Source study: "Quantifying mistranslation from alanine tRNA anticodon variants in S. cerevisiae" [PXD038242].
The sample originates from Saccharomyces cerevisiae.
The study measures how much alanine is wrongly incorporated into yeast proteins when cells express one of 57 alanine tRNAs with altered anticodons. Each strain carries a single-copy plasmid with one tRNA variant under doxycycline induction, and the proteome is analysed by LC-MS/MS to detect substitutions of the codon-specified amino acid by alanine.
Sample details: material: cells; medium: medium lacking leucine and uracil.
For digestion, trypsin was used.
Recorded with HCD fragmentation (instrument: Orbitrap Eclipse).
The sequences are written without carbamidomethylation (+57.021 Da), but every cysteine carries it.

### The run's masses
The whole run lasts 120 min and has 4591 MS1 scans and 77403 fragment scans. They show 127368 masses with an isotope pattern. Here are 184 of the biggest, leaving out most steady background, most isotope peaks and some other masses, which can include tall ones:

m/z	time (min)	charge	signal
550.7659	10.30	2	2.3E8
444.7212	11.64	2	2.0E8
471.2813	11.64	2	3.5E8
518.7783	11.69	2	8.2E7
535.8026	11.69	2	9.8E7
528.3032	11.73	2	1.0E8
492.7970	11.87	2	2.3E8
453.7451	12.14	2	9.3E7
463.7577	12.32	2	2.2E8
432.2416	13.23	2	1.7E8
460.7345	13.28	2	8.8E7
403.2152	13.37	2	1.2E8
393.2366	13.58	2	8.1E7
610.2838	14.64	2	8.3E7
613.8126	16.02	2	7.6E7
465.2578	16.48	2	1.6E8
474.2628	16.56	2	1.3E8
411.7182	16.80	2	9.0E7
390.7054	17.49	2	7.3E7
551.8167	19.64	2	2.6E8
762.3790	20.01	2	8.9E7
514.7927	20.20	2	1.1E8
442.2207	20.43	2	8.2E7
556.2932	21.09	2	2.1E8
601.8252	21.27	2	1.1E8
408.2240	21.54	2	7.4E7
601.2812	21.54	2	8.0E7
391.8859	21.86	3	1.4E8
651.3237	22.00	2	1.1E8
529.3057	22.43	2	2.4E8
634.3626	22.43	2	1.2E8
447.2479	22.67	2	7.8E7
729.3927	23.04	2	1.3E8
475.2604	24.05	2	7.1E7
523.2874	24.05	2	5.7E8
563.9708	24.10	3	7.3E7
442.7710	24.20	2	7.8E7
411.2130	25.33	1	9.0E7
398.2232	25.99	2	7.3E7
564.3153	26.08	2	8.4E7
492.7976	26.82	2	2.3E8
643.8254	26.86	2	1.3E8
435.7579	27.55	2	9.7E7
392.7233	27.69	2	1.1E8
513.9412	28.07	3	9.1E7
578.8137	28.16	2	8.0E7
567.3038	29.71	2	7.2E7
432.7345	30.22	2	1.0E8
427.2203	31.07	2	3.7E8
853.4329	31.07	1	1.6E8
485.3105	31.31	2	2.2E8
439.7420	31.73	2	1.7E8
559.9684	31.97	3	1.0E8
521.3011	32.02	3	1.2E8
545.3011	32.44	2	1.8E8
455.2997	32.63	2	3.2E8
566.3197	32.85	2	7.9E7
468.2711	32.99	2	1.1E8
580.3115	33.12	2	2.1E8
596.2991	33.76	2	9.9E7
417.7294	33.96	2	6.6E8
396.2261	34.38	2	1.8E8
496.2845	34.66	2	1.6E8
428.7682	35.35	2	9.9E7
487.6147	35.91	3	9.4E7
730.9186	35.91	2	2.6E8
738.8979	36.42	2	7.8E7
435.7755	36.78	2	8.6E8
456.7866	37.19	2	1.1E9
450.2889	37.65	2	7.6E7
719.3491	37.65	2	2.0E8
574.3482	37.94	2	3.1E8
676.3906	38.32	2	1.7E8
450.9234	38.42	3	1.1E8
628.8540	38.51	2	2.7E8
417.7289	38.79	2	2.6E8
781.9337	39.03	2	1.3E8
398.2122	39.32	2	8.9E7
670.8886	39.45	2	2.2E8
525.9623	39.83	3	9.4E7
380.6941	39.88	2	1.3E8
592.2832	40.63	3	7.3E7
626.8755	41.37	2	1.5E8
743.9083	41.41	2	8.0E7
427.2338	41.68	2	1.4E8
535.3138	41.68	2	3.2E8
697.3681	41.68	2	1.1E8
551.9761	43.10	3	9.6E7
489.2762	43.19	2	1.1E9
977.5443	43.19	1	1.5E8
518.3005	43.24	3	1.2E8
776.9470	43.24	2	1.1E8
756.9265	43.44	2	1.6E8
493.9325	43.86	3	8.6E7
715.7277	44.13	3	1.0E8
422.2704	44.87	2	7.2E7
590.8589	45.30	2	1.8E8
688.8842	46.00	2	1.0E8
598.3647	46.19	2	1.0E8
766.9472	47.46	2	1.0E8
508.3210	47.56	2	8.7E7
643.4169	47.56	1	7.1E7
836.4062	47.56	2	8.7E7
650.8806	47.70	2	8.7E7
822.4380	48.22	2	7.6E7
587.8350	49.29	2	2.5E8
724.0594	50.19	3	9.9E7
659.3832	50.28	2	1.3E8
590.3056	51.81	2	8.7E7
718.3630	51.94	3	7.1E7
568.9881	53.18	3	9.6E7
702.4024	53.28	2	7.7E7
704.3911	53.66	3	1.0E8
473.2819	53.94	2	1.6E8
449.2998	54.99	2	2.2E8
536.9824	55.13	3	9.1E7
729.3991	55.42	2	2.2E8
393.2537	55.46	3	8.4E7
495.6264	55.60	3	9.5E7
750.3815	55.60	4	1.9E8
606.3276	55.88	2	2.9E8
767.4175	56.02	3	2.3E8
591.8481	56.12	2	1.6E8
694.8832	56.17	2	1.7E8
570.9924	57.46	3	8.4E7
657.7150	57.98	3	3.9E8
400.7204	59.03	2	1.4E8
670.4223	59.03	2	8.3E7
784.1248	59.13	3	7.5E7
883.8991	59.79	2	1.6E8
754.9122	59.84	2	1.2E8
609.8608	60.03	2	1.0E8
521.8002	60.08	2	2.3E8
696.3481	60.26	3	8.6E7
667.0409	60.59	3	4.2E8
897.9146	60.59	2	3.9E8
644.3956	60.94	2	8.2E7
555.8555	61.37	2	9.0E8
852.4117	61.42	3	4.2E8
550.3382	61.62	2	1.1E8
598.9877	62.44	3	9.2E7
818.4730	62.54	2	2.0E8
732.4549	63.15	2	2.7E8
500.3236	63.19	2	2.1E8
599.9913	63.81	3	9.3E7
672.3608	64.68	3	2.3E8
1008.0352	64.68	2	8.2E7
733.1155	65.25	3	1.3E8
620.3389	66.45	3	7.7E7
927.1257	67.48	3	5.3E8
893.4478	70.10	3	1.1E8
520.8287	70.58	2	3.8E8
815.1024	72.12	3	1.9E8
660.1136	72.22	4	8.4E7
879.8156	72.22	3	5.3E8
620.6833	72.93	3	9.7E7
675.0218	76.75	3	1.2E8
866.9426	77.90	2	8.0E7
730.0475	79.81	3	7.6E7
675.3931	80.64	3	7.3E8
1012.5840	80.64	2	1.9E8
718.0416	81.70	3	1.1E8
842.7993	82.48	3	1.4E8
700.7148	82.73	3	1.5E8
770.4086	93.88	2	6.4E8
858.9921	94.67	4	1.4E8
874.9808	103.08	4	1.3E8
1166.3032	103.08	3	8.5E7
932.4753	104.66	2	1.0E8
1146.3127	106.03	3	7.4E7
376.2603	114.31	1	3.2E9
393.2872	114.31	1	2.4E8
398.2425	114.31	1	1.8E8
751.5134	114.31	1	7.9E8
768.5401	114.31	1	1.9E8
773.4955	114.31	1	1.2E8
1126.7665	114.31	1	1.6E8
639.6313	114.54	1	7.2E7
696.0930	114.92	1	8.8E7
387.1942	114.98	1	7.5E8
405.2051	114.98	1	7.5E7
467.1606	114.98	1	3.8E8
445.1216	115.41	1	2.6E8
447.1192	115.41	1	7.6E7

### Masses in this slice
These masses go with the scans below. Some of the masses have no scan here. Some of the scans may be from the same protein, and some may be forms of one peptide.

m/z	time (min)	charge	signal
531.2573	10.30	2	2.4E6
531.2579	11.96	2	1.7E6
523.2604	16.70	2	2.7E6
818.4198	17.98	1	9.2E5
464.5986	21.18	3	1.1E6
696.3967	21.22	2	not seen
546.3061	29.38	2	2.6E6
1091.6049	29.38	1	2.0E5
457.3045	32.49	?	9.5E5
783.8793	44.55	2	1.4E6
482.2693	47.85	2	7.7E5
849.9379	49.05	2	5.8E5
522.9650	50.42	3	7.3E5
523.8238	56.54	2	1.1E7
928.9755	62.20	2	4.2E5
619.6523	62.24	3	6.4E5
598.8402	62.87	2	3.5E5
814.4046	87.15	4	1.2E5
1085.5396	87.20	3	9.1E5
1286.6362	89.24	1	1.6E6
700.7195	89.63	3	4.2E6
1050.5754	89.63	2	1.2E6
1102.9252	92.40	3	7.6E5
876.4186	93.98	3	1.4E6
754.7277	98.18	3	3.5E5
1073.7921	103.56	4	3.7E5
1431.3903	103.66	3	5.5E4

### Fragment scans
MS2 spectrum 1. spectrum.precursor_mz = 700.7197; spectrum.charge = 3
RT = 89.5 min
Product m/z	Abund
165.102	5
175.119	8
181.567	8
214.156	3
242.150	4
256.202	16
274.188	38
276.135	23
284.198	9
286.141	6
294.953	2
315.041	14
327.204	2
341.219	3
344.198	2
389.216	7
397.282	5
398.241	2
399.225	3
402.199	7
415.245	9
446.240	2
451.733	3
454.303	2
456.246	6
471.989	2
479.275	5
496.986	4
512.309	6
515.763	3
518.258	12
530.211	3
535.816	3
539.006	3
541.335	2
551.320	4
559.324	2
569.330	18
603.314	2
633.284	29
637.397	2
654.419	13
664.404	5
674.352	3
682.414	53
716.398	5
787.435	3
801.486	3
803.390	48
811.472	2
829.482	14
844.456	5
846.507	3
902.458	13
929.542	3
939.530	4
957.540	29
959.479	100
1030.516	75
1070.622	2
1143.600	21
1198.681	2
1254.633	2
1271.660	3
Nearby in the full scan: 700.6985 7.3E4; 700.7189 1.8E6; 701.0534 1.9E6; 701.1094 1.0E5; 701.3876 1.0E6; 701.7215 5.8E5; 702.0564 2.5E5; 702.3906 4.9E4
Ions assigned: 175.119 y1; 274.188 y2; 389.216 y3; 518.258 y4; 633.284 y5; 803.390 y6; 402.199 y6^2; 902.458 y7; 451.733 y7^2; 959.479 y8; 1030.516 y9; 515.763 y9^2; 1143.600 y10; 1271.660 y11; 284.198 b2; 397.282 b3; 512.309 b4; 569.330 b5; 682.414 b6; 829.482 b7; 415.245 b7^2; 957.540 b8; 479.275 b8^2; 1070.622 b9; 535.816 b9^2; 1198.681 b11; 1254.633 y11-NH3; 551.320 b5-H2O; 664.404 b6-H2O; 811.472 b7-H2O; 939.530 b8-H2O; 256.202 a2; 541.335 a5; 654.419 a6; 801.486 a7; 929.542 a8; 214.156 internal-QI-CO; 242.150 internal-QI; 276.135 internal-FQ; 286.141 internal-K(+42.01)D; 327.204 internal-GVK(+42.01); 341.219 internal-IAGV; 398.241 internal-AGVK(+42.01); 399.225 internal-ILDG; 446.240 internal-GIFQ; 530.211 internal-K(+42.01)DED
First choice: K(+42.01)ILDGIFQIAGVK(+42.01)DEDVR
Confidence in the match: fairly high, 85%
Also possible: none found
Protein: Histidine--tRNA ligase, mitochondrial (HTS1, P07263)

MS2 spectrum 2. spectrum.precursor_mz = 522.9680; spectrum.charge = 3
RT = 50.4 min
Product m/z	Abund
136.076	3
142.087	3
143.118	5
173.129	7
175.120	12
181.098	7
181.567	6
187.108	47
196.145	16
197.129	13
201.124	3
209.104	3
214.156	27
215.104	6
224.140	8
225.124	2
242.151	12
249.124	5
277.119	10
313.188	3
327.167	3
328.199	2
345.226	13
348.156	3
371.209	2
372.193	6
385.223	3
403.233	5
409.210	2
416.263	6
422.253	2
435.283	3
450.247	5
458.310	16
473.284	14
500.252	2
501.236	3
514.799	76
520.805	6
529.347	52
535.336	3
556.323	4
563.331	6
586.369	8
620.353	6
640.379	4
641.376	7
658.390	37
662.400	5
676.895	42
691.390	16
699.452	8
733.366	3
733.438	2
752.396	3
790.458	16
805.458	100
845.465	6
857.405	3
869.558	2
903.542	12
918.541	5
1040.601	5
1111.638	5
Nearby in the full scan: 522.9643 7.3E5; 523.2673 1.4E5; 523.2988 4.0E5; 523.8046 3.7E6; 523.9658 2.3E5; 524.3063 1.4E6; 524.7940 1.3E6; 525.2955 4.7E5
Ions assigned: 175.120 y1; 345.226 y2; 473.284 y3; 620.353 y4; 691.390 y5; 790.458 y6; 903.542 y7; 1040.601 y8; 520.805 y8^2; 1111.638 y9; 556.323 y9^2; 641.376 y10^2; 676.895 y11^2; 215.104 b2; 328.199 y2-NH3; 187.108 a2; 313.188 internal-AK(+42.01)A; 450.247 internal-AK(+42.01)AH; 143.118 K(ac) immonium
First choice: DVAK(+42.01)AHLVAFQK(+42.01)R
Confidence in the match: fairly high, 90%
Also possible: none found
Protein: NADPH-dependent methylglyoxal reductase GRE2 (GRE2, Q12068)

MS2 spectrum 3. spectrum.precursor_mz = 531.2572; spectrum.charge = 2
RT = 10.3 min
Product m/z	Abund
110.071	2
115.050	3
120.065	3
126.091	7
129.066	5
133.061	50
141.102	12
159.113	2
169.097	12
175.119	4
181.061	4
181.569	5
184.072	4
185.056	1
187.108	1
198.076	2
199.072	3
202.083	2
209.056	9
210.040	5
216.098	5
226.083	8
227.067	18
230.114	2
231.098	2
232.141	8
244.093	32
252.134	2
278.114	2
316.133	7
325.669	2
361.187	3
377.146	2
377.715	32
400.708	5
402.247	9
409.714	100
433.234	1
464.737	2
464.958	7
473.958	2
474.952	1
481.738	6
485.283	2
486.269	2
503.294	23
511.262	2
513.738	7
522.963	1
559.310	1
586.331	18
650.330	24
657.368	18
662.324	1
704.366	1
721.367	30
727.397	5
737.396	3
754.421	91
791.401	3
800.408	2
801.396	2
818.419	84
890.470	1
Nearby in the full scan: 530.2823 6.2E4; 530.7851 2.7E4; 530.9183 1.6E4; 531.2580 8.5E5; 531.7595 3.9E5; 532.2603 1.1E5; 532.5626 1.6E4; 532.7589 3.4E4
Ions assigned: 175.119 y1; 232.141 y2; 402.247 y3; 503.294 y4; 650.330 y5; 325.669 y5^2; 721.367 y6; 361.187 y6^2; 818.419 y7; 409.714 y7^2; 244.093 b2; 485.283 y4-H2O; 486.269 y4-NH3; 586.331 y5-CH4SO; 657.368 y6-CH4SO; 754.421 y7-CH4SO; 800.408 y7-H2O; 801.396 y7-NH3; 377.715 y7-CH4SO^2; 400.708 y7-H2O^2; 464.737 y8-H2O^2; 226.083 b2-H2O; 227.067 b2-NH3; 216.098 a2; 141.102 internal-PA-CO; 169.097 internal-PA; 316.133 internal-PAM(+15.99); 126.091 K(ac)-NH3 immonium
First choice: DQPAM(+15.99)TK(+42.01)GR
Confidence in the match: high, 99%
Also possible: none found
Protein: Histidine--tRNA ligase, mitochondrial (HTS1, P07263)

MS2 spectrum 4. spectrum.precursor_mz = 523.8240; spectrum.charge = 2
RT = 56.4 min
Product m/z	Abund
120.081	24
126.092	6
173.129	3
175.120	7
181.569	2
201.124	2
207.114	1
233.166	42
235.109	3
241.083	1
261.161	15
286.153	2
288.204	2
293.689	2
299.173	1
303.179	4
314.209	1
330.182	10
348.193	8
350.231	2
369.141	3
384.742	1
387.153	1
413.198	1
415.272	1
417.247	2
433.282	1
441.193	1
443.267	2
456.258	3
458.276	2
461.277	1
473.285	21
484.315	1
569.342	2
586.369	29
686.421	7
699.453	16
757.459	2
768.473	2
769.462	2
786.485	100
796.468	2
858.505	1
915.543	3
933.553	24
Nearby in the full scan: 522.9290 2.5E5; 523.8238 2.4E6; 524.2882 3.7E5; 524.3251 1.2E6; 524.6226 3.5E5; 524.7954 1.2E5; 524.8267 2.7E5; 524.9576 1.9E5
Ions assigned: 175.120 y1; 303.179 y2; 473.285 y3; 586.369 y4; 293.689 y4^2; 699.453 y5; 350.231 y5^2; 786.485 y6; 933.553 y7; 261.161 b2; 348.193 b3; 461.277 b4; 286.153 y2-NH3; 456.258 y3-NH3; 569.342 y4-NH3; 768.473 y6-H2O; 769.462 y6-NH3; 384.742 y6-H2O^2; 915.543 y7-H2O; 458.276 y7-H2O^2; 330.182 b3-H2O; 443.267 b4-H2O; 233.166 a2; 433.282 a4; 173.129 internal-SL-CO; 201.124 internal-SL; 207.114 internal-FS-CO; 235.109 internal-FS; 299.173 internal-K(+42.01)Q; 314.209 internal-SLI; 484.315 internal-SLIK(+42.01); 120.081 F immonium; 126.092 K(ac)-NH3 immonium
First choice: IFSLIK(+42.01)QR
Confidence in the match: high, 99%
Also possible: none found
Protein: Histidine--tRNA ligase, mitochondrial (HTS1, P07263)

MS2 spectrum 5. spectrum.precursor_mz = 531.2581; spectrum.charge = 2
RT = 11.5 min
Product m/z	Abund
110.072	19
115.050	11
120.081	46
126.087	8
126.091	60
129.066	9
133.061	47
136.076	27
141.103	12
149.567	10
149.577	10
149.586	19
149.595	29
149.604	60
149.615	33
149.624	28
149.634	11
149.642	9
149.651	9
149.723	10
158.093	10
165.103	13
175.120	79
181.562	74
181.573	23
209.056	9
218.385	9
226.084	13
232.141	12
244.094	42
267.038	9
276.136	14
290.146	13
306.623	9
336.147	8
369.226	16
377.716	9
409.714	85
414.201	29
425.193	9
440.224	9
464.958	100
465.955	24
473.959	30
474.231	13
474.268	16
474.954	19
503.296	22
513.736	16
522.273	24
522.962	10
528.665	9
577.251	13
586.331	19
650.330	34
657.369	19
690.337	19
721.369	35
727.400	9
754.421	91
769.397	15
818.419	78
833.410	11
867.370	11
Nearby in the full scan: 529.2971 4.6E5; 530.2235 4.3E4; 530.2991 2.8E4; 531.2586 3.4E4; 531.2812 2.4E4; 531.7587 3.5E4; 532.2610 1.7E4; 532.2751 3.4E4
Same precursor as scan 3. Shared peaks include that scan's b2, y1, y2, y4, y5, y6, y7 and y7^2.
Ions assigned: 175.120 y1; 232.141 y2; 503.296 y4; 650.330 y5; 721.369 y6; 818.419 y7; 409.714 y7^2; 244.094 b2; 158.093 y1-NH3; 586.331 y5-CH4SO; 657.369 y6-CH4SO; 754.421 y7-CH4SO; 377.716 y7-CH4SO^2; 226.084 b2-H2O; 126.091 K(ac)-NH3 immonium
First choice: DQPAM(+15.99)TK(+42.01)GR
Confidence in the match: high, 99%
Also possible: none found
Protein: Histidine--tRNA ligase, mitochondrial (HTS1, P07263)

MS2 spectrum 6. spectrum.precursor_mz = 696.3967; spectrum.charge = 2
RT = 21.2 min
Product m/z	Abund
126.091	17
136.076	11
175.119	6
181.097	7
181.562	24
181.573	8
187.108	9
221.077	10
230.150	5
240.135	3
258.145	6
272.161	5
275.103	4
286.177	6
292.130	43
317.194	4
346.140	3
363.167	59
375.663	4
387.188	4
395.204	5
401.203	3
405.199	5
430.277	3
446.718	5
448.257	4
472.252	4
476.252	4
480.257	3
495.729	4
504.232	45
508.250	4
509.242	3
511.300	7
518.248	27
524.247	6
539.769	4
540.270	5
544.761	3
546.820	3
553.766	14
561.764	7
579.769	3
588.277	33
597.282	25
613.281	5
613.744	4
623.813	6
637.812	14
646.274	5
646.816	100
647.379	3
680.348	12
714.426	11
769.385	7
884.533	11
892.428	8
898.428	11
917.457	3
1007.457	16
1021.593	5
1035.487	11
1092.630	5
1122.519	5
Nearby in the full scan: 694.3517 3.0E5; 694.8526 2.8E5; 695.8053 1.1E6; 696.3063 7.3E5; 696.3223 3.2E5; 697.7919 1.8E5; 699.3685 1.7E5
Ions assigned: 175.119 y1; 317.194 y3; 430.277 y4; 714.426 y7; 884.533 y8; 1021.593 y9; 511.300 y9^2; 1092.630 y10; 546.820 y10^2; 508.250 b4; 272.161 a2; 480.257 a4; 126.091 K(ac)-NH3 immonium
First choice: K(+42.01)EAHK(+42.01)NAVIAAR
Confidence in the match: low, 40%
Also possible: none found
Protein: Something about silencing protein 10 (SAS10, Q12136), if the peptide is right

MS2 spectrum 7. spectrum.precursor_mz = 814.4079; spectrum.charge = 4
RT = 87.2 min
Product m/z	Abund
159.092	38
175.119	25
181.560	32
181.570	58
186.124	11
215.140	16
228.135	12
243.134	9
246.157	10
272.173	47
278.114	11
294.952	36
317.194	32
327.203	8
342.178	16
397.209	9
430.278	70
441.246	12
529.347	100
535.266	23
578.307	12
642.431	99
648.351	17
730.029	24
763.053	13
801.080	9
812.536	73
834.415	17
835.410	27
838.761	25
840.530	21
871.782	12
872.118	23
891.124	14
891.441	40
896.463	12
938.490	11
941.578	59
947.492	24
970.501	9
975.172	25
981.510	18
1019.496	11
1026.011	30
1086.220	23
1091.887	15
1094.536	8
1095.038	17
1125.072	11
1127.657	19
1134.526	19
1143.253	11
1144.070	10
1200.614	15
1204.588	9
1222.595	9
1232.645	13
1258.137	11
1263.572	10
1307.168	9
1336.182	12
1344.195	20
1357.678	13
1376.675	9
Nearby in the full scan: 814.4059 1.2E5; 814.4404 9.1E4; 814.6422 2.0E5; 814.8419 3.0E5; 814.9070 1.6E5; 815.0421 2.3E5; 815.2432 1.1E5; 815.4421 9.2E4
Ions assigned: 175.119 y1; 535.266 y4; 648.351 y5; 834.415 y7; 891.441 y8; 1019.496 y9; 1134.526 y10; 1263.572 y11; 243.134 b2; 1357.678 b12-H2O; 215.140 a2
First choice: EILAGK(+42.01)YGEDSK(+42.01)LIYNLEDQGGELCSLR
Confidence in the match: very low, 30%
Also possible: none found
Protein: Histidine--tRNA ligase, mitochondrial (HTS1, P07263), if the peptide is right

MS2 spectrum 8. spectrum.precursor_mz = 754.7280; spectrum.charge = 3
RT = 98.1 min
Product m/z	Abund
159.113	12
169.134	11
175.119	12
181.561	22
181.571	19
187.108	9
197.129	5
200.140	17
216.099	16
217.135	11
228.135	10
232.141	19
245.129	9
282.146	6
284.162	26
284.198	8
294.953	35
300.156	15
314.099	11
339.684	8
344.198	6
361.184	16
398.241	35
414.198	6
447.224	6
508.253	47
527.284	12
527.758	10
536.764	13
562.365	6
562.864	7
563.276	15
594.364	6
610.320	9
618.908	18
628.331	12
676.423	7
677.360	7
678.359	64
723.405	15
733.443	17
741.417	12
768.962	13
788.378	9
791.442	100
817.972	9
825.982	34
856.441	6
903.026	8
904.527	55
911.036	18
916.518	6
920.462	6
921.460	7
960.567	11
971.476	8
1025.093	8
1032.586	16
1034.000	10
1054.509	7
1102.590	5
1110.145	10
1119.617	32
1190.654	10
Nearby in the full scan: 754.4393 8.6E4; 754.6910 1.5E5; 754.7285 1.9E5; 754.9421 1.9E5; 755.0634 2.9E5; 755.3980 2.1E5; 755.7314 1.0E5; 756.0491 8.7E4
Ions assigned: 175.119 y1; 232.141 y2; 361.184 y3; 508.253 y4; 678.359 y5; 339.684 y5^2; 791.442 y6; 904.527 y7; 1032.586 y8; 1119.617 y9; 1190.654 y10; 228.135 b2; 398.241 b3; 527.284 b4; 628.331 b5; 741.417 b6; 856.441 b7; 971.476 b8; 536.764 b9^2; 1102.590 y9-NH3; 610.320 b5-H2O; 723.405 b6-H2O; 1054.509 b9-H2O; 527.758 b9-H2O^2; 563.276 b10-H2O^2; 200.140 a2; 216.099 internal-SQ; 282.146 internal-K(+42.01)E-H2O; 284.198 internal-LK(+42.01); 300.156 internal-K(+42.01)E; 447.224 internal-K(+42.01)FE
First choice: NLK(+42.01)ETIDDTASQILK(+42.01)FEGR
Confidence in the match: fairly high, 90%
Also possible: none found
Protein: NADPH-dependent methylglyoxal reductase GRE2 (GRE2, Q12068)

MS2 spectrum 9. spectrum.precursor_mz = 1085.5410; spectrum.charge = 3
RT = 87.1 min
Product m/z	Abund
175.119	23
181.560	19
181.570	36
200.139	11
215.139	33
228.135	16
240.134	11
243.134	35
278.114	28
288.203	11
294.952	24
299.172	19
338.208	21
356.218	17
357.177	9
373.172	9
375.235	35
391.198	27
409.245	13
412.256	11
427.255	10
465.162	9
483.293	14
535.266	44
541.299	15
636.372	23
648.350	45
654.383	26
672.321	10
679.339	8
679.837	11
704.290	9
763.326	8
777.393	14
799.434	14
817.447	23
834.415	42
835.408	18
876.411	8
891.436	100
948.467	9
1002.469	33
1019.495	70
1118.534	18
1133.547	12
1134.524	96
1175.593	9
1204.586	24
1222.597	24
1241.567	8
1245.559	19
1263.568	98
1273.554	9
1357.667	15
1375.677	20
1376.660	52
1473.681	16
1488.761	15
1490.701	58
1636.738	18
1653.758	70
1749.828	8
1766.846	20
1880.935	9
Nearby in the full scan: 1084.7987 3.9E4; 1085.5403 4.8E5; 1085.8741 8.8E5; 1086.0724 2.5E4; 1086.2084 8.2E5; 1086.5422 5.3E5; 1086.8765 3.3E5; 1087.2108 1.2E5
Ions assigned: 175.119 y1; 288.203 y2; 375.235 y3; 535.266 y4; 648.350 y5; 777.393 y6; 834.415 y7; 891.436 y8; 1019.495 y9; 1134.524 y10; 1263.568 y11; 1376.660 y12; 1490.701 y13; 1653.758 y14; 1766.846 y15; 243.134 b2; 356.218 b3; 427.255 b4; 654.383 b6; 817.447 b7; 1118.534 b10; 1375.677 b12; 1488.761 b13; 1002.469 y9-NH3; 1245.559 y11-H2O; 1636.738 y14-NH3; 1749.828 y15-NH3; 338.208 b3-H2O; 409.245 b4-H2O; 636.372 b6-H2O; 799.434 b7-H2O; 1357.667 b12-H2O; 679.339 b12-H2O^2; 215.139 a2; 200.139 internal-GK(+42.01)-CO; 228.135 internal-GK(+42.01); 278.114 internal-YN; 299.172 internal-AGK(+42.01); 357.177 internal-NLE; 373.172 internal-DSK(+42.01); 391.198 internal-GK(+42.01)Y; 412.256 internal-LAGK(+42.01); 465.162 internal-YGED; 679.837 b12-H2O^2 iso1
First choice: EILAGK(+42.01)YGEDSK(+42.01)LIYNLEDQGGELCSLR
Confidence in the match: fairly high, 90%
Also possible: none found
Protein: Histidine--tRNA ligase, mitochondrial (HTS1, P07263)

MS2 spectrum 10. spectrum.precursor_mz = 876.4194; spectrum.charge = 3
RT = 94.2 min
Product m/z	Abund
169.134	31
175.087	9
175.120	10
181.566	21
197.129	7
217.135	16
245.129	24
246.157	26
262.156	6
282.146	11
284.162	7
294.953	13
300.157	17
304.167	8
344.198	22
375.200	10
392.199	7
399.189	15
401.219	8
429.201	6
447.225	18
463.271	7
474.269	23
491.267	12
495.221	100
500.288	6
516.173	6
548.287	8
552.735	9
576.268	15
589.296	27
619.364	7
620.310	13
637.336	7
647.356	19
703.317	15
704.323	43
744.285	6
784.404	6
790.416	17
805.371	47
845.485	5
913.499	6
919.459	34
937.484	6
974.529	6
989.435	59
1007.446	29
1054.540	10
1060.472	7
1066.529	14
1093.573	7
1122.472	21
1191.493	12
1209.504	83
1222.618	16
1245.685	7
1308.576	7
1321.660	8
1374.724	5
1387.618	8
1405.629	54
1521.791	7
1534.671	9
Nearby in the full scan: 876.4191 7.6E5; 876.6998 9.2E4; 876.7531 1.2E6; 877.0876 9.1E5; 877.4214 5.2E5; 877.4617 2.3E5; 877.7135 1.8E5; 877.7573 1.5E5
Ions assigned: 175.120 y1; 246.157 y2; 375.200 y3; 1308.576 y11; 805.371 y14^2; 937.484 b17^2
First choice: NSTKQADTK(+42.01)TSITDILNM(+15.99)DDEAR isolated at M+2
Confidence in the match: very low, 20%
Also possible: NSTK(+42.01)QADTKTSITDILNM(+15.99)DDEAR isolated at M+2 - very low, 15%
These differ only in where the modification sits.
Protein: Something about silencing protein 10 (SAS10, Q12136), if the peptide is right

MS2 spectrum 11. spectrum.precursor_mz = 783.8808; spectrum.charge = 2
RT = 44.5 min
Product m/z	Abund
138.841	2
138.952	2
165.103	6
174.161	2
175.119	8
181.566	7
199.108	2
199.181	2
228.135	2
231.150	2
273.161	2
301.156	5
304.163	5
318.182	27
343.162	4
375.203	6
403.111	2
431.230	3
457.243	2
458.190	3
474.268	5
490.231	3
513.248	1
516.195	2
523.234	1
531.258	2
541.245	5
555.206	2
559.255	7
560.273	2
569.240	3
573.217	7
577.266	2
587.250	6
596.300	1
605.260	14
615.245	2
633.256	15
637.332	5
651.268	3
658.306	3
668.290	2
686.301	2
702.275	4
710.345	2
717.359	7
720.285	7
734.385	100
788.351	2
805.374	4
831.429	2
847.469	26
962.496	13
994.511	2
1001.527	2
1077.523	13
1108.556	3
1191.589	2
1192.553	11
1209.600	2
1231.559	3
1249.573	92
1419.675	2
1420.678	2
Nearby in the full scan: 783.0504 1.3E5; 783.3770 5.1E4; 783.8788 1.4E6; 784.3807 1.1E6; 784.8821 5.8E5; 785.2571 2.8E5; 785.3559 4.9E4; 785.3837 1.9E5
Ions assigned: 175.119 y1; 304.163 y2; 474.268 y3; 637.332 y4; 734.385 y5; 847.469 y6; 962.496 y7; 1077.523 y8; 1192.553 y9; 1249.573 y10; 1419.675 y11; 710.345 y11^2; 318.182 b2; 375.203 b3; 490.231 b4; 605.260 b5; 720.285 b6; 457.243 y3-NH3; 717.359 y5-NH3; 1231.559 y10-H2O; 301.156 b2-NH3; 587.250 b5-H2O; 702.275 b6-H2O; 577.266 a5; 228.135 internal-K(+42.01)G; 343.162 internal-K(+42.01)GD; 403.111 internal-GDDD; 431.230 internal-PYK(+42.01); 458.190 internal-K(+42.01)GDD; 560.273 internal-PYK(+42.01)E; 1420.678 y11 iso1
First choice: FK(+42.01)GDDDIPYK(+42.01)ER
Confidence in the match: fairly high, 90%
Also possible: none found
Protein: Something about silencing protein 10 (SAS10, Q12136)

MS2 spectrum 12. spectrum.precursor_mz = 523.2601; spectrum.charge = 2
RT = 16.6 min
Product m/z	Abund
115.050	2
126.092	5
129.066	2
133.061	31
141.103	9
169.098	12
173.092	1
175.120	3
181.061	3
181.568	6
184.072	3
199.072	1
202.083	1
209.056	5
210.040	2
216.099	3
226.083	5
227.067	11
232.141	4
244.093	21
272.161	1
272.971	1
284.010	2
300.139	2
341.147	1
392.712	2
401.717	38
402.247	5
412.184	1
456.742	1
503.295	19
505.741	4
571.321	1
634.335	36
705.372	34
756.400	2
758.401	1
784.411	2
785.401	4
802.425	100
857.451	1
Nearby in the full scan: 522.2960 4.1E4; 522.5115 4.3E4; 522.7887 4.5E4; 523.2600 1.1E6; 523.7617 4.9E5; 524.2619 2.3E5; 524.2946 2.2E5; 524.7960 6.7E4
Relative to scan 3, the neutral mass is about 15.99 Da lighter. Shared peaks include that scan's b2, y1, y2, y3 and y4. Shifted by that mass, divided by the ion's charge: scan 3's y5 to 634.335, y6 to 705.372, y7 to 802.425, y7^2 to 401.717.
Ions assigned: 175.120 y1; 232.141 y2; 402.247 y3; 503.295 y4; 634.335 y5; 705.372 y6; 802.425 y7; 401.717 y7^2; 244.093 b2; 341.147 b3; 412.184 b4; 784.411 y7-H2O; 785.401 y7-NH3; 392.712 y7-H2O^2; 456.742 y8-H2O^2; 226.083 b2-H2O; 227.067 b2-NH3; 216.099 a2; 141.103 internal-PA-CO; 169.098 internal-PA; 272.161 internal-TK(+42.01); 300.139 internal-PAM; 126.092 K(ac)-NH3 immonium
First choice: DQPAMTK(+42.01)GR
Confidence in the match: high, 99%
Also possible: none found
Protein: Histidine--tRNA ligase, mitochondrial (HTS1, P07263)

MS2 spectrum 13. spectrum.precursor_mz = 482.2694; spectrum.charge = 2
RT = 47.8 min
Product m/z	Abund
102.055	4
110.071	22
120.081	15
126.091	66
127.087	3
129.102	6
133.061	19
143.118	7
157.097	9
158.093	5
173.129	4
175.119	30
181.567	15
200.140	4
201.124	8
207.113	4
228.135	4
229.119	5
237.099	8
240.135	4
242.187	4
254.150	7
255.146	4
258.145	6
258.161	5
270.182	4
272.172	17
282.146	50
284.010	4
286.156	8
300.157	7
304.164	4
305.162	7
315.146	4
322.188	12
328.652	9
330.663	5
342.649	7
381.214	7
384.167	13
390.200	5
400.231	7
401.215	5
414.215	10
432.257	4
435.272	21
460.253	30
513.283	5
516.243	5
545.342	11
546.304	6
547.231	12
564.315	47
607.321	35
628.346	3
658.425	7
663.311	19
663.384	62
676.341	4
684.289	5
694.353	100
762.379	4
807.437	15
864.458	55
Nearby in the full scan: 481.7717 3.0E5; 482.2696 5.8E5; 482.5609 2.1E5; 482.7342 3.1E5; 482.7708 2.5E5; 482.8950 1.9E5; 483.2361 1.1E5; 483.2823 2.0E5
Ions assigned: 175.119 y1; 304.164 y2; 460.253 y4; 607.321 y5; 694.353 y6; 807.437 y7; 864.458 y8; 157.097 b2; 270.182 b3; 158.093 y1-NH3; 676.341 y6-H2O; 129.102 a2; 242.187 a3; 240.135 internal-GIS-H2O; 258.145 internal-GIS; 102.055 E immonium; 120.081 F immonium
First choice: VGISFGVER
Confidence in the match: high, 99%
Also possible: none found
Protein: Histidine--tRNA ligase, mitochondrial (HTS1, P07263)

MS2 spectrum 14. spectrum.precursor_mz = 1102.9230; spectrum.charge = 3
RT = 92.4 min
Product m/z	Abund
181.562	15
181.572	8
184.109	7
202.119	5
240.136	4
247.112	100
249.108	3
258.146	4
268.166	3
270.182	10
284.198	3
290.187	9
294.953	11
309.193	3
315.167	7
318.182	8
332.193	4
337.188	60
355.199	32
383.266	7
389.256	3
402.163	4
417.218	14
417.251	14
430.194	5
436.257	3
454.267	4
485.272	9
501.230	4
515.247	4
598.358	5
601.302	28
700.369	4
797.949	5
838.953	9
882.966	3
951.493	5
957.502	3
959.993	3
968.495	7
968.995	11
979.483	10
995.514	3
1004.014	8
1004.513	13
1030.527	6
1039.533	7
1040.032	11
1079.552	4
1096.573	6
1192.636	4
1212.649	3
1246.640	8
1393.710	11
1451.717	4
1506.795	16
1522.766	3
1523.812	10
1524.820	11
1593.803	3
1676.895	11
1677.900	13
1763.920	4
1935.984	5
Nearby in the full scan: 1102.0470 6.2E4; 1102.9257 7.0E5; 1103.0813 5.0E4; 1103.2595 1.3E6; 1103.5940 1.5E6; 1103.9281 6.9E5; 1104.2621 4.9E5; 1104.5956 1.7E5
Ions assigned: -
First choice: unknown

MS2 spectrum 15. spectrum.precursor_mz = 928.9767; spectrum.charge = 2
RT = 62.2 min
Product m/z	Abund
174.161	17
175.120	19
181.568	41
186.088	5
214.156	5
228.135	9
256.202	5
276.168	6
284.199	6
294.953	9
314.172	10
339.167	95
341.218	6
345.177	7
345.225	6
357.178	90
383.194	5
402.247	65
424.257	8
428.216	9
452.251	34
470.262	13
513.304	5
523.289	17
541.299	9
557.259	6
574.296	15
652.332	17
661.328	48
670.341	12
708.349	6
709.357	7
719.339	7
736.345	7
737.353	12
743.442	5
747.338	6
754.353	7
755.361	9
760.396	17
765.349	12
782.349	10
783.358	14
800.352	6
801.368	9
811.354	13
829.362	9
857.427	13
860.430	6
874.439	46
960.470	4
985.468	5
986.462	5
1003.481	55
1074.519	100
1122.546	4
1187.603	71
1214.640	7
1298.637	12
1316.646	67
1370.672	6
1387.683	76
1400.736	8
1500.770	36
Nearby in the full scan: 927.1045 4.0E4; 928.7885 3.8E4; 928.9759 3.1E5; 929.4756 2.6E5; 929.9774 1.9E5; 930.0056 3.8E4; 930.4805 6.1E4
Ions assigned: 175.120 y1; 345.225 y2; 402.247 y3; 574.296 y5; 661.328 y6; 760.396 y7; 874.439 y8; 1003.481 y9; 1074.519 y10; 1187.603 y11; 1316.646 y12; 1387.683 y13; 1500.770 y14; 357.178 b3; 470.262 b4; 541.299 b5; 670.341 b6; 985.468 y9-H2O; 986.462 y9-NH3; 1298.637 y12-H2O; 339.167 b3-H2O; 452.251 b4-H2O; 523.289 b5-H2O; 652.332 b6-H2O; 513.304 a5; 228.135 internal-GK(+42.01); 256.202 internal-K(+42.01)L-CO; 284.199 internal-K(+42.01)L; 314.172 internal-LAE; 341.218 internal-GK(+42.01)L; 428.216 internal-LAEN
First choice: EGK(+42.01)LAELAENVSGDGK(+42.01)R
Confidence in the match: fairly high, 90%
Also possible: none found
Protein: Something about silencing protein 10 (SAS10, Q12136)

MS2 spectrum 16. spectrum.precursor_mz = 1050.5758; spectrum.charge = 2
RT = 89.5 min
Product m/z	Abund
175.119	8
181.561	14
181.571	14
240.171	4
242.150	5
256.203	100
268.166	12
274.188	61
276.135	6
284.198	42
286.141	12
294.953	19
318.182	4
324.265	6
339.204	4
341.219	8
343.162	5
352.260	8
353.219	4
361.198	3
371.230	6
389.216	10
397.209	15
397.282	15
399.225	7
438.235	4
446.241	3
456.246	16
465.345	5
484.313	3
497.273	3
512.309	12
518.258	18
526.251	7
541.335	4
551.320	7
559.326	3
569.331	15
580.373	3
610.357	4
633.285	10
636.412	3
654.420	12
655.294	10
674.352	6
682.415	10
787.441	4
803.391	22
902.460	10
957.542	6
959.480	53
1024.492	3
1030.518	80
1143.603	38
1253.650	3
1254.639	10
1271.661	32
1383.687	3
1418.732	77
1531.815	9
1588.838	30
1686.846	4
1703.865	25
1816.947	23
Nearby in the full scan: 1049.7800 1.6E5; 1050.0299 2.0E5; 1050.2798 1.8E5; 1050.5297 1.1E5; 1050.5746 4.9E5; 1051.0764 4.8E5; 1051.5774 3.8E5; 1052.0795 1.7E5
Same neutral mass as scan 1, at another charge and at about the same time. Shared peaks include that scan's y4, y5, y6, y7, y8, y9, y10 and y11.
Ions assigned: 175.119 y1; 274.188 y2; 389.216 y3; 518.258 y4; 633.285 y5; 803.391 y6; 902.460 y7; 959.480 y8; 1030.518 y9; 1143.603 y10; 1271.661 y11; 1418.732 y12; 1531.815 y13; 1588.838 y14; 1703.865 y15; 1816.947 y16; 284.198 b2; 397.282 b3; 512.309 b4; 569.331 b5; 682.415 b6; 957.542 b8; 1253.650 y11-H2O; 1254.639 y11-NH3; 1686.846 y15-NH3; 551.320 b5-H2O; 256.203 a2; 484.313 a4; 541.335 a5; 654.420 a6; 242.150 internal-QI; 276.135 internal-FQ; 286.141 internal-K(+42.01)D; 318.182 internal-GIF; 341.219 internal-IAGV; 399.225 internal-ILDG; 446.241 internal-GIFQ
First choice: K(+42.01)ILDGIFQIAGVK(+42.01)DEDVR
Confidence in the match: fairly high, 90%
Also possible: none found
Protein: Histidine--tRNA ligase, mitochondrial (HTS1, P07263)

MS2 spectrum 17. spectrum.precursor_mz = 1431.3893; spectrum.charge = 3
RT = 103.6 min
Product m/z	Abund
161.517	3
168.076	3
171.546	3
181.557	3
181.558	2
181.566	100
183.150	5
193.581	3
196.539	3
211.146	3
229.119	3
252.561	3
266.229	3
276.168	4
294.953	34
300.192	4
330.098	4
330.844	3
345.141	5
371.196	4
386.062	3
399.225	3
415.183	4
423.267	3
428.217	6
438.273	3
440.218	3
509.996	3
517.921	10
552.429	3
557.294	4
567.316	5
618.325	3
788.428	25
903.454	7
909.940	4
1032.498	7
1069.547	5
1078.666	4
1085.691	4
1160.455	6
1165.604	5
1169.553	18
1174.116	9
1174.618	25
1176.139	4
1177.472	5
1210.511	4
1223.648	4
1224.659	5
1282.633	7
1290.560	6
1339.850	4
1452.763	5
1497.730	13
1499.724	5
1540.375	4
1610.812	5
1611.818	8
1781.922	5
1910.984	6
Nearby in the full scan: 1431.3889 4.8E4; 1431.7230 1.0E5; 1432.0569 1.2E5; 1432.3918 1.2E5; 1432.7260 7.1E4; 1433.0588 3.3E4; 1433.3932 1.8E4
Ions assigned: 276.168 y2; 618.325 y5; 788.428 y7; 903.454 y8; 1032.498 y9; 1169.553 y10; 1282.633 y11; 1497.730 y13; 1610.812 y14; 1174.116 y20^2; 1223.648 y21^2; 428.217 b4; 1177.472 b11; 1290.560 b12; 1165.604 y20-NH3^2; 1160.455 b11-NH3; 300.192 internal-LVS; 345.141 internal-SAAD; 371.196 internal-AADI; 399.225 internal-GELV; 415.183 internal-DGEL; 438.273 internal-PIVQ; 567.316 internal-PIVQE; 1174.618 y20^2 iso1; 1611.818 y14 iso1
First choice: LGQEFADDDGELVSAADIVPIVQEK(+42.01)LSQIHEDGLNEVTR
Confidence in the match: fairly high, 90%
Also possible: none found
Protein: Histidine--tRNA ligase, mitochondrial (HTS1, P07263)

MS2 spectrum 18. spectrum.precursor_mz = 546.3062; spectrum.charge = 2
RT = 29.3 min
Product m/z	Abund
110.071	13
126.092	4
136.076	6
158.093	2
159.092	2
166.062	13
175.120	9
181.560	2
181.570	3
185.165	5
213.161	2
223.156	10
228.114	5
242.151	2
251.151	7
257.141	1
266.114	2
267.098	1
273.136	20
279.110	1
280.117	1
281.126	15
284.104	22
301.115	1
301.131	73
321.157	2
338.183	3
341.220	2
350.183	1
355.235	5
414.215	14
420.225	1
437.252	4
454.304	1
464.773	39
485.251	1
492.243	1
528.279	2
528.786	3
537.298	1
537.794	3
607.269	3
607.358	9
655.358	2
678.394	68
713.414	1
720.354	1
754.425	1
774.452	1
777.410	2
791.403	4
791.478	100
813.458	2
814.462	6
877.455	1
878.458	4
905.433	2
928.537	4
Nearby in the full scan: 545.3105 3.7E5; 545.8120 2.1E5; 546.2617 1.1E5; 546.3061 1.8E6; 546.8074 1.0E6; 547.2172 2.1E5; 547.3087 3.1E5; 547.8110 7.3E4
Ions assigned: 175.120 y1; 338.183 y2; 437.252 y3; 607.358 y4; 678.394 y5; 791.478 y6; 928.537 y7; 464.773 y7^2; 301.131 b2; 414.215 b3; 485.251 b4; 655.358 b5; 754.425 b6; 158.093 y1-NH3; 321.157 y2-NH3; 420.225 y3-NH3; 774.452 y6-NH3; 273.136 a2; 537.298 precursor-H2O^2; 537.794 precursor-NH3^2; 223.156 internal-HI-CO; 242.151 internal-AK(+42.01); 251.151 internal-HI; 341.220 internal-AK(+42.01)V; 355.235 internal-IAK(+42.01); 454.304 internal-IAK(+42.01)V; 110.071 H immonium; 126.092 K(ac)-NH3 immonium; 136.076 Y immonium
First choice: YHIAK(+42.01)VYR
Confidence in the match: high, 99%
Also possible: none found
Protein: Histidine--tRNA ligase, mitochondrial (HTS1, P07263)

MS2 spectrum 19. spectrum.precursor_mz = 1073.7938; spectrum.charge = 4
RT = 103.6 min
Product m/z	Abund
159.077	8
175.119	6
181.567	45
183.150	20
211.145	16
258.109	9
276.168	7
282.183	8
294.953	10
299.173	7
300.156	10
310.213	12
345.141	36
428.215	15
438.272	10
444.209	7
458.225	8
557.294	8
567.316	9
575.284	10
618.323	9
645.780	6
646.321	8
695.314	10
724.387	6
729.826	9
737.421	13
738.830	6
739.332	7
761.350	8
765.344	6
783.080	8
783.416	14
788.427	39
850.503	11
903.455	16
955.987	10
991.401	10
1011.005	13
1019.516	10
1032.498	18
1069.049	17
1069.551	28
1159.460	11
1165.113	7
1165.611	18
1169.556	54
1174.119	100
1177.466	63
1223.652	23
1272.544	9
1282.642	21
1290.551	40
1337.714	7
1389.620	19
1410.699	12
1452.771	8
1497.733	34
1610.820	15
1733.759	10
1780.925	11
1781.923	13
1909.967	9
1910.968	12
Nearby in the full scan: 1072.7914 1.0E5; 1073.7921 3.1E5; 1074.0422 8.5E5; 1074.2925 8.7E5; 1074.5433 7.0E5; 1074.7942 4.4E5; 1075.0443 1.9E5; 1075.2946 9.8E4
Same neutral mass as scan 17, at another charge and at about the same time. Shared peaks include that scan's y8, y9, y10, y11, y13, y14, y20^2 and y21^2.
Ions assigned: 175.119 y1; 276.168 y2; 618.323 y5; 788.427 y7; 903.455 y8; 1032.498 y9; 1169.556 y10; 1282.642 y11; 1410.699 y12; 1497.733 y13; 1610.820 y14; 1780.925 y15; 1909.967 y16; 1019.516 y17^2; 1069.049 y18^2; 1174.119 y20^2; 783.080 y20^3; 1223.652 y21^2; 1337.714 y23^2; 299.173 b3; 428.215 b4; 575.284 b5; 646.321 b6; 761.350 b7; 991.401 b9; 1177.466 b11; 1290.551 b12; 1389.620 b13; 1733.759 b17; 1011.005 y17-NH3^2; 1165.113 y20-H2O^2; 1165.611 y20-NH3^2; 1159.460 b11-H2O; 1272.544 b12-H2O; 159.077 internal-SA; 183.150 internal-PI-CO; 211.145 internal-PI; 258.109 internal-QE; 300.156 internal-EK(+42.01); 310.213 internal-IVP; 345.141 internal-SAAD; 438.272 internal-PIVQ; 444.209 internal-NEVT; 567.316 internal-PIVQE; 737.421 internal-PIVQEK(+42.01); 783.416 y20^3 iso1; 1069.551 y18^2 iso1; 1781.923 y15 iso1; 1910.968 y16 iso1
First choice: LGQEFADDDGELVSAADIVPIVQEK(+42.01)LSQIHEDGLNEVTR
Confidence in the match: high, 99%
Also possible: none found
Protein: Histidine--tRNA ligase, mitochondrial (HTS1, P07263)

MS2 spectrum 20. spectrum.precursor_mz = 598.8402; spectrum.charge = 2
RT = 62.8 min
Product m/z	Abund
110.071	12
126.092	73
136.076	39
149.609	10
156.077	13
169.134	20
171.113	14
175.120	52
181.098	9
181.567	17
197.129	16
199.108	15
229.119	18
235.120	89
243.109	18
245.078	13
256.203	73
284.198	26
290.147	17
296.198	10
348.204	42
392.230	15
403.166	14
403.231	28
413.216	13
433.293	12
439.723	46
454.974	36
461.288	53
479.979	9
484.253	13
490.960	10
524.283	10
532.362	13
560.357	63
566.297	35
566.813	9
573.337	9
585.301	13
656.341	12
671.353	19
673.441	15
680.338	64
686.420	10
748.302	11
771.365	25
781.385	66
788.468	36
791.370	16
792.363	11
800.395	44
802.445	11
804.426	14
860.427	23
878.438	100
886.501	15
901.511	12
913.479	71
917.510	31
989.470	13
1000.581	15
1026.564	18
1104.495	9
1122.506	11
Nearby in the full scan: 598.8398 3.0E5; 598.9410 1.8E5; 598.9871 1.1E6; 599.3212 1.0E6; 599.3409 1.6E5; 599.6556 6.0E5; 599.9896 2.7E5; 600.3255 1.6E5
Ions assigned: 175.120 y1; 524.283 y4; 671.353 y5; 800.395 y6; 913.479 y7; 1026.564 y8; 284.198 b2; 917.510 b7-H2O; 256.203 a2; 126.092 K(ac)-NH3 immonium; 136.076 Y immonium
First choice: K(+42.01)LIEFVYSR
Confidence in the match: high, 99%
Also possible: none found
Protein: D-amino-acid N-acetyltransferase HPA3 (HPA3, P39979)

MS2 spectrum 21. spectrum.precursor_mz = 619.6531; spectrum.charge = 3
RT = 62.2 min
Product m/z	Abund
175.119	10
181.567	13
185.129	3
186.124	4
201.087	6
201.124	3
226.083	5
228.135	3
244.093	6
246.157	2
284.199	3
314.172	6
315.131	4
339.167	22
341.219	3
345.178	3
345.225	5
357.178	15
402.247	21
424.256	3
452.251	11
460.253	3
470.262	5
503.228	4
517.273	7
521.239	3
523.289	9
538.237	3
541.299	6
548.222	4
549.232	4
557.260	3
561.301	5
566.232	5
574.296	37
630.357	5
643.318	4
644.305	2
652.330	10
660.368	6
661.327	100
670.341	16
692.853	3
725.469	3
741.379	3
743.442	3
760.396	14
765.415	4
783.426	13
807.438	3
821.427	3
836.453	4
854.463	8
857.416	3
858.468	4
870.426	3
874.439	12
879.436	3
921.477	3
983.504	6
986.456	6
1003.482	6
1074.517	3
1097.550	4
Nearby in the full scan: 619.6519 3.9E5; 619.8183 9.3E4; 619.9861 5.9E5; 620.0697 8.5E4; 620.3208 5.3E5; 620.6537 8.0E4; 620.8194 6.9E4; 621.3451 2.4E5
The same neutral mass as scan 15, in a different charge state and at about the same time. Shared peaks include that scan's y2, y3, y5, y6, y7, y8, y9 and y10.
Ions assigned: 175.119 y1; 345.225 y2; 402.247 y3; 517.273 y4; 574.296 y5; 661.327 y6; 760.396 y7; 874.439 y8; 1003.482 y9; 1074.517 y10; 357.178 b3; 470.262 b4; 541.299 b5; 670.341 b6; 783.426 b7; 854.463 b8; 983.504 b9; 1097.550 b10; 643.318 y6-H2O; 644.305 y6-NH3; 857.416 y8-NH3; 986.456 y9-NH3; 339.167 b3-H2O; 452.251 b4-H2O; 523.289 b5-H2O; 652.330 b6-H2O; 765.415 b7-H2O; 836.453 b8-H2O; 185.129 internal-LA; 201.087 internal-AE; 226.083 internal-EN-H2O; 228.135 internal-GK(+42.01); 244.093 internal-EN; 284.199 internal-K(+42.01)L; 314.172 internal-LAE; 315.131 internal-AEN; 341.219 internal-GK(+42.01)L
First choice: EGK(+42.01)LAELAENVSGDGK(+42.01)R
Confidence in the match: fairly high, 90%
Also possible: none found
Protein: Something about silencing protein 10 (SAS10, Q12136)

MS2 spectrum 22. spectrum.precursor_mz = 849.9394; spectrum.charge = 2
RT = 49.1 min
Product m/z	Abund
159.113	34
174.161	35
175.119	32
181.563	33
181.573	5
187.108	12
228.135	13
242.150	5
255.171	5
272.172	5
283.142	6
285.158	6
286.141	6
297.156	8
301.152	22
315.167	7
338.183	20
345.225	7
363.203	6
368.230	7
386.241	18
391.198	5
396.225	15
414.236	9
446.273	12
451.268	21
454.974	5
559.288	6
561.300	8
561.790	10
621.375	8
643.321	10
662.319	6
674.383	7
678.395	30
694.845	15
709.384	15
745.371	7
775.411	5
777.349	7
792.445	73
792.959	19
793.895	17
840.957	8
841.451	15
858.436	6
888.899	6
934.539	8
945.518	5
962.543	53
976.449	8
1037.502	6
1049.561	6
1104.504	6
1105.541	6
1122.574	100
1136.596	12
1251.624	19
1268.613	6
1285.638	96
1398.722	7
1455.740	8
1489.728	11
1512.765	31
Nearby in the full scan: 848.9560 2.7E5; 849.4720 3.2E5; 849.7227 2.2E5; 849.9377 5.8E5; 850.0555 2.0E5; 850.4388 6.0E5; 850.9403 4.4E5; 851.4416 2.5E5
Ions assigned: 175.119 y1; 338.183 y2; 451.268 y3; 621.375 y4; 678.395 y5; 792.445 y6; 962.543 y7; 1122.574 y8; 561.790 y8^2; 1285.638 y9; 643.321 y9^2; 1398.722 y10; 1455.740 y11; 1512.765 y12; 187.108 b2; 301.152 b4; 414.236 b5; 775.411 y6-NH3; 945.518 y7-NH3; 1105.541 y8-NH3; 1268.613 y9-NH3; 283.142 b4-H2O; 396.225 b5-H2O; 559.288 b6-H2O; 159.113 a2; 386.241 a5; 228.135 internal-GK(+42.01); 285.158 internal-K(+42.01)N; 391.198 internal-GGLY
First choice: SVGGLYCK(+42.01)NGK(+42.01)LYR
Confidence in the match: fairly high, 90%
Also possible: none found
Protein: Probable secreted beta-glucosidase UTH1 (UTH1, P36135)

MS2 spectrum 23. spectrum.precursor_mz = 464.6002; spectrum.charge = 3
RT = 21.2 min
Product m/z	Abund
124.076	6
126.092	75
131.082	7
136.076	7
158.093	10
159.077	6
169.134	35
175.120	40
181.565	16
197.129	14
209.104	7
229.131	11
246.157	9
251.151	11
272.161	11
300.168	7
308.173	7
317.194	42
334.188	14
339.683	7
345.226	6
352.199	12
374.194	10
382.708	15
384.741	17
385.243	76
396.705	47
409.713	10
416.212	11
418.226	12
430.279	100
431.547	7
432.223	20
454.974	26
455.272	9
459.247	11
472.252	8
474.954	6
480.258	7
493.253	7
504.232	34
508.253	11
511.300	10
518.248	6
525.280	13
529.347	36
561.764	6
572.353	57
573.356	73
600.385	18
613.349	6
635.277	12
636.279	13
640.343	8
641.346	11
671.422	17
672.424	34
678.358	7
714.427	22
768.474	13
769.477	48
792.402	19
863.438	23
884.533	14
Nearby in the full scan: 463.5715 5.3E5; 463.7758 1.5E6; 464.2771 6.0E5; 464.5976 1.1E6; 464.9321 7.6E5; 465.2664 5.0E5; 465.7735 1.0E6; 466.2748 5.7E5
Ions assigned: 175.120 y1; 246.157 y2; 317.194 y3; 430.279 y4; 529.347 y5; 600.385 y6; 714.427 y7; 884.533 y8; 511.300 y9^2; 508.253 b4; 678.358 b5; 339.683 b5^2; 792.402 b6; 396.705 b6^2; 863.438 b7; 432.223 b7^2; 158.093 y1-NH3; 229.131 y2-NH3; 300.168 y3-NH3; 272.161 a2; 480.258 a4; 493.253 internal-AHK(+42.01)N; 126.092 K(ac)-NH3 immonium
First choice: K(+42.01)EAHK(+42.01)NAVIAAR
Confidence in the match: fairly high, 90%
Also possible: none found
Protein: Something about silencing protein 10 (SAS10, Q12136)

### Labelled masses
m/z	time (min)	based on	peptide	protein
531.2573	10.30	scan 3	DQPAM(+15.99)TK(+42.01)GR	HTS1
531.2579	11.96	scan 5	DQPAM(+15.99)TK(+42.01)GR	HTS1
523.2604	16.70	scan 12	DQPAMTK(+42.01)GR	HTS1
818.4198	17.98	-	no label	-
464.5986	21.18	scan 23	K(+42.01)EAHK(+42.01)NAVIAAR	SAS10
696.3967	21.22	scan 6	K(+42.01)EAHK(+42.01)NAVIAAR (only a guess)	SAS10, if the peptide is right
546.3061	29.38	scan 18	YHIAK(+42.01)VYR	HTS1
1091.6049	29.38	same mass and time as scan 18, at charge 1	YHIAK(+42.01)VYR	HTS1
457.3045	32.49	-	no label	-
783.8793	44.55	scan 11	FK(+42.01)GDDDIPYK(+42.01)ER	SAS10
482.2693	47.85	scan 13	VGISFGVER	HTS1
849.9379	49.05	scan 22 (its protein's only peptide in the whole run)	SVGGLYCK(+42.01)NGK(+42.01)LYR	UTH1 (rests on one peptide)
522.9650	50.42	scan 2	DVAK(+42.01)AHLVAFQK(+42.01)R	GRE2
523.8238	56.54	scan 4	IFSLIK(+42.01)QR	HTS1
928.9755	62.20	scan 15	EGK(+42.01)LAELAENVSGDGK(+42.01)R	SAS10
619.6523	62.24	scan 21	EGK(+42.01)LAELAENVSGDGK(+42.01)R	SAS10
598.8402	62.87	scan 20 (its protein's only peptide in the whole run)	K(+42.01)LIEFVYSR	HPA3 (rests on one peptide)
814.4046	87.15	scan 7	EILAGK(+42.01)YGEDSK(+42.01)LIYNLEDQGGELCSLR (only a guess)	HTS1, if the peptide is right
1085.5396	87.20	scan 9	EILAGK(+42.01)YGEDSK(+42.01)LIYNLEDQGGELCSLR	HTS1
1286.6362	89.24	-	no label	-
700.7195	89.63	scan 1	K(+42.01)ILDGIFQIAGVK(+42.01)DEDVR	HTS1
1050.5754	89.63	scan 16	K(+42.01)ILDGIFQIAGVK(+42.01)DEDVR	HTS1
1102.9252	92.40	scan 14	no label	-
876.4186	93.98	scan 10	NSTKQADTK(+42.01)TSITDILNM(+15.99)DDEAR isolated at M+2 (only a guess)	SAS10, if the peptide is right
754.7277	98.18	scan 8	NLK(+42.01)ETIDDTASQILK(+42.01)FEGR	GRE2
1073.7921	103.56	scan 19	LGQEFADDDGELVSAADIVPIVQEK(+42.01)LSQIHEDGLNEVTR	HTS1
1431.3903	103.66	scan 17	LGQEFADDDGELVSAADIVPIVQEK(+42.01)LSQIHEDGLNEVTR	HTS1

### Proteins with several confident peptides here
- Scans 1, 3, 4, 5, 9, 12, 13, 16, 17, 18 and 19: 7 peptides of Histidine--tRNA ligase, mitochondrial (HTS1, P07263). These scans cover residues 100-127, 149-156, 158-166, 214-231, 398-414 and 503-541 of its 546 residues. Scan 7 may belong here too.
- Scans 2 and 8: 2 peptides of NADPH-dependent methylglyoxal reductase GRE2 (GRE2, Q12068). These scans cover residues 244-256 and 323-341 of its 342 residues.
- Scans 11, 15, 21 and 23: 3 peptides of Something about silencing protein 10 (SAS10, Q12136). These scans cover residues 434-445 and 510-538 of its 610 residues. Scans 6 and 10 may belong here too.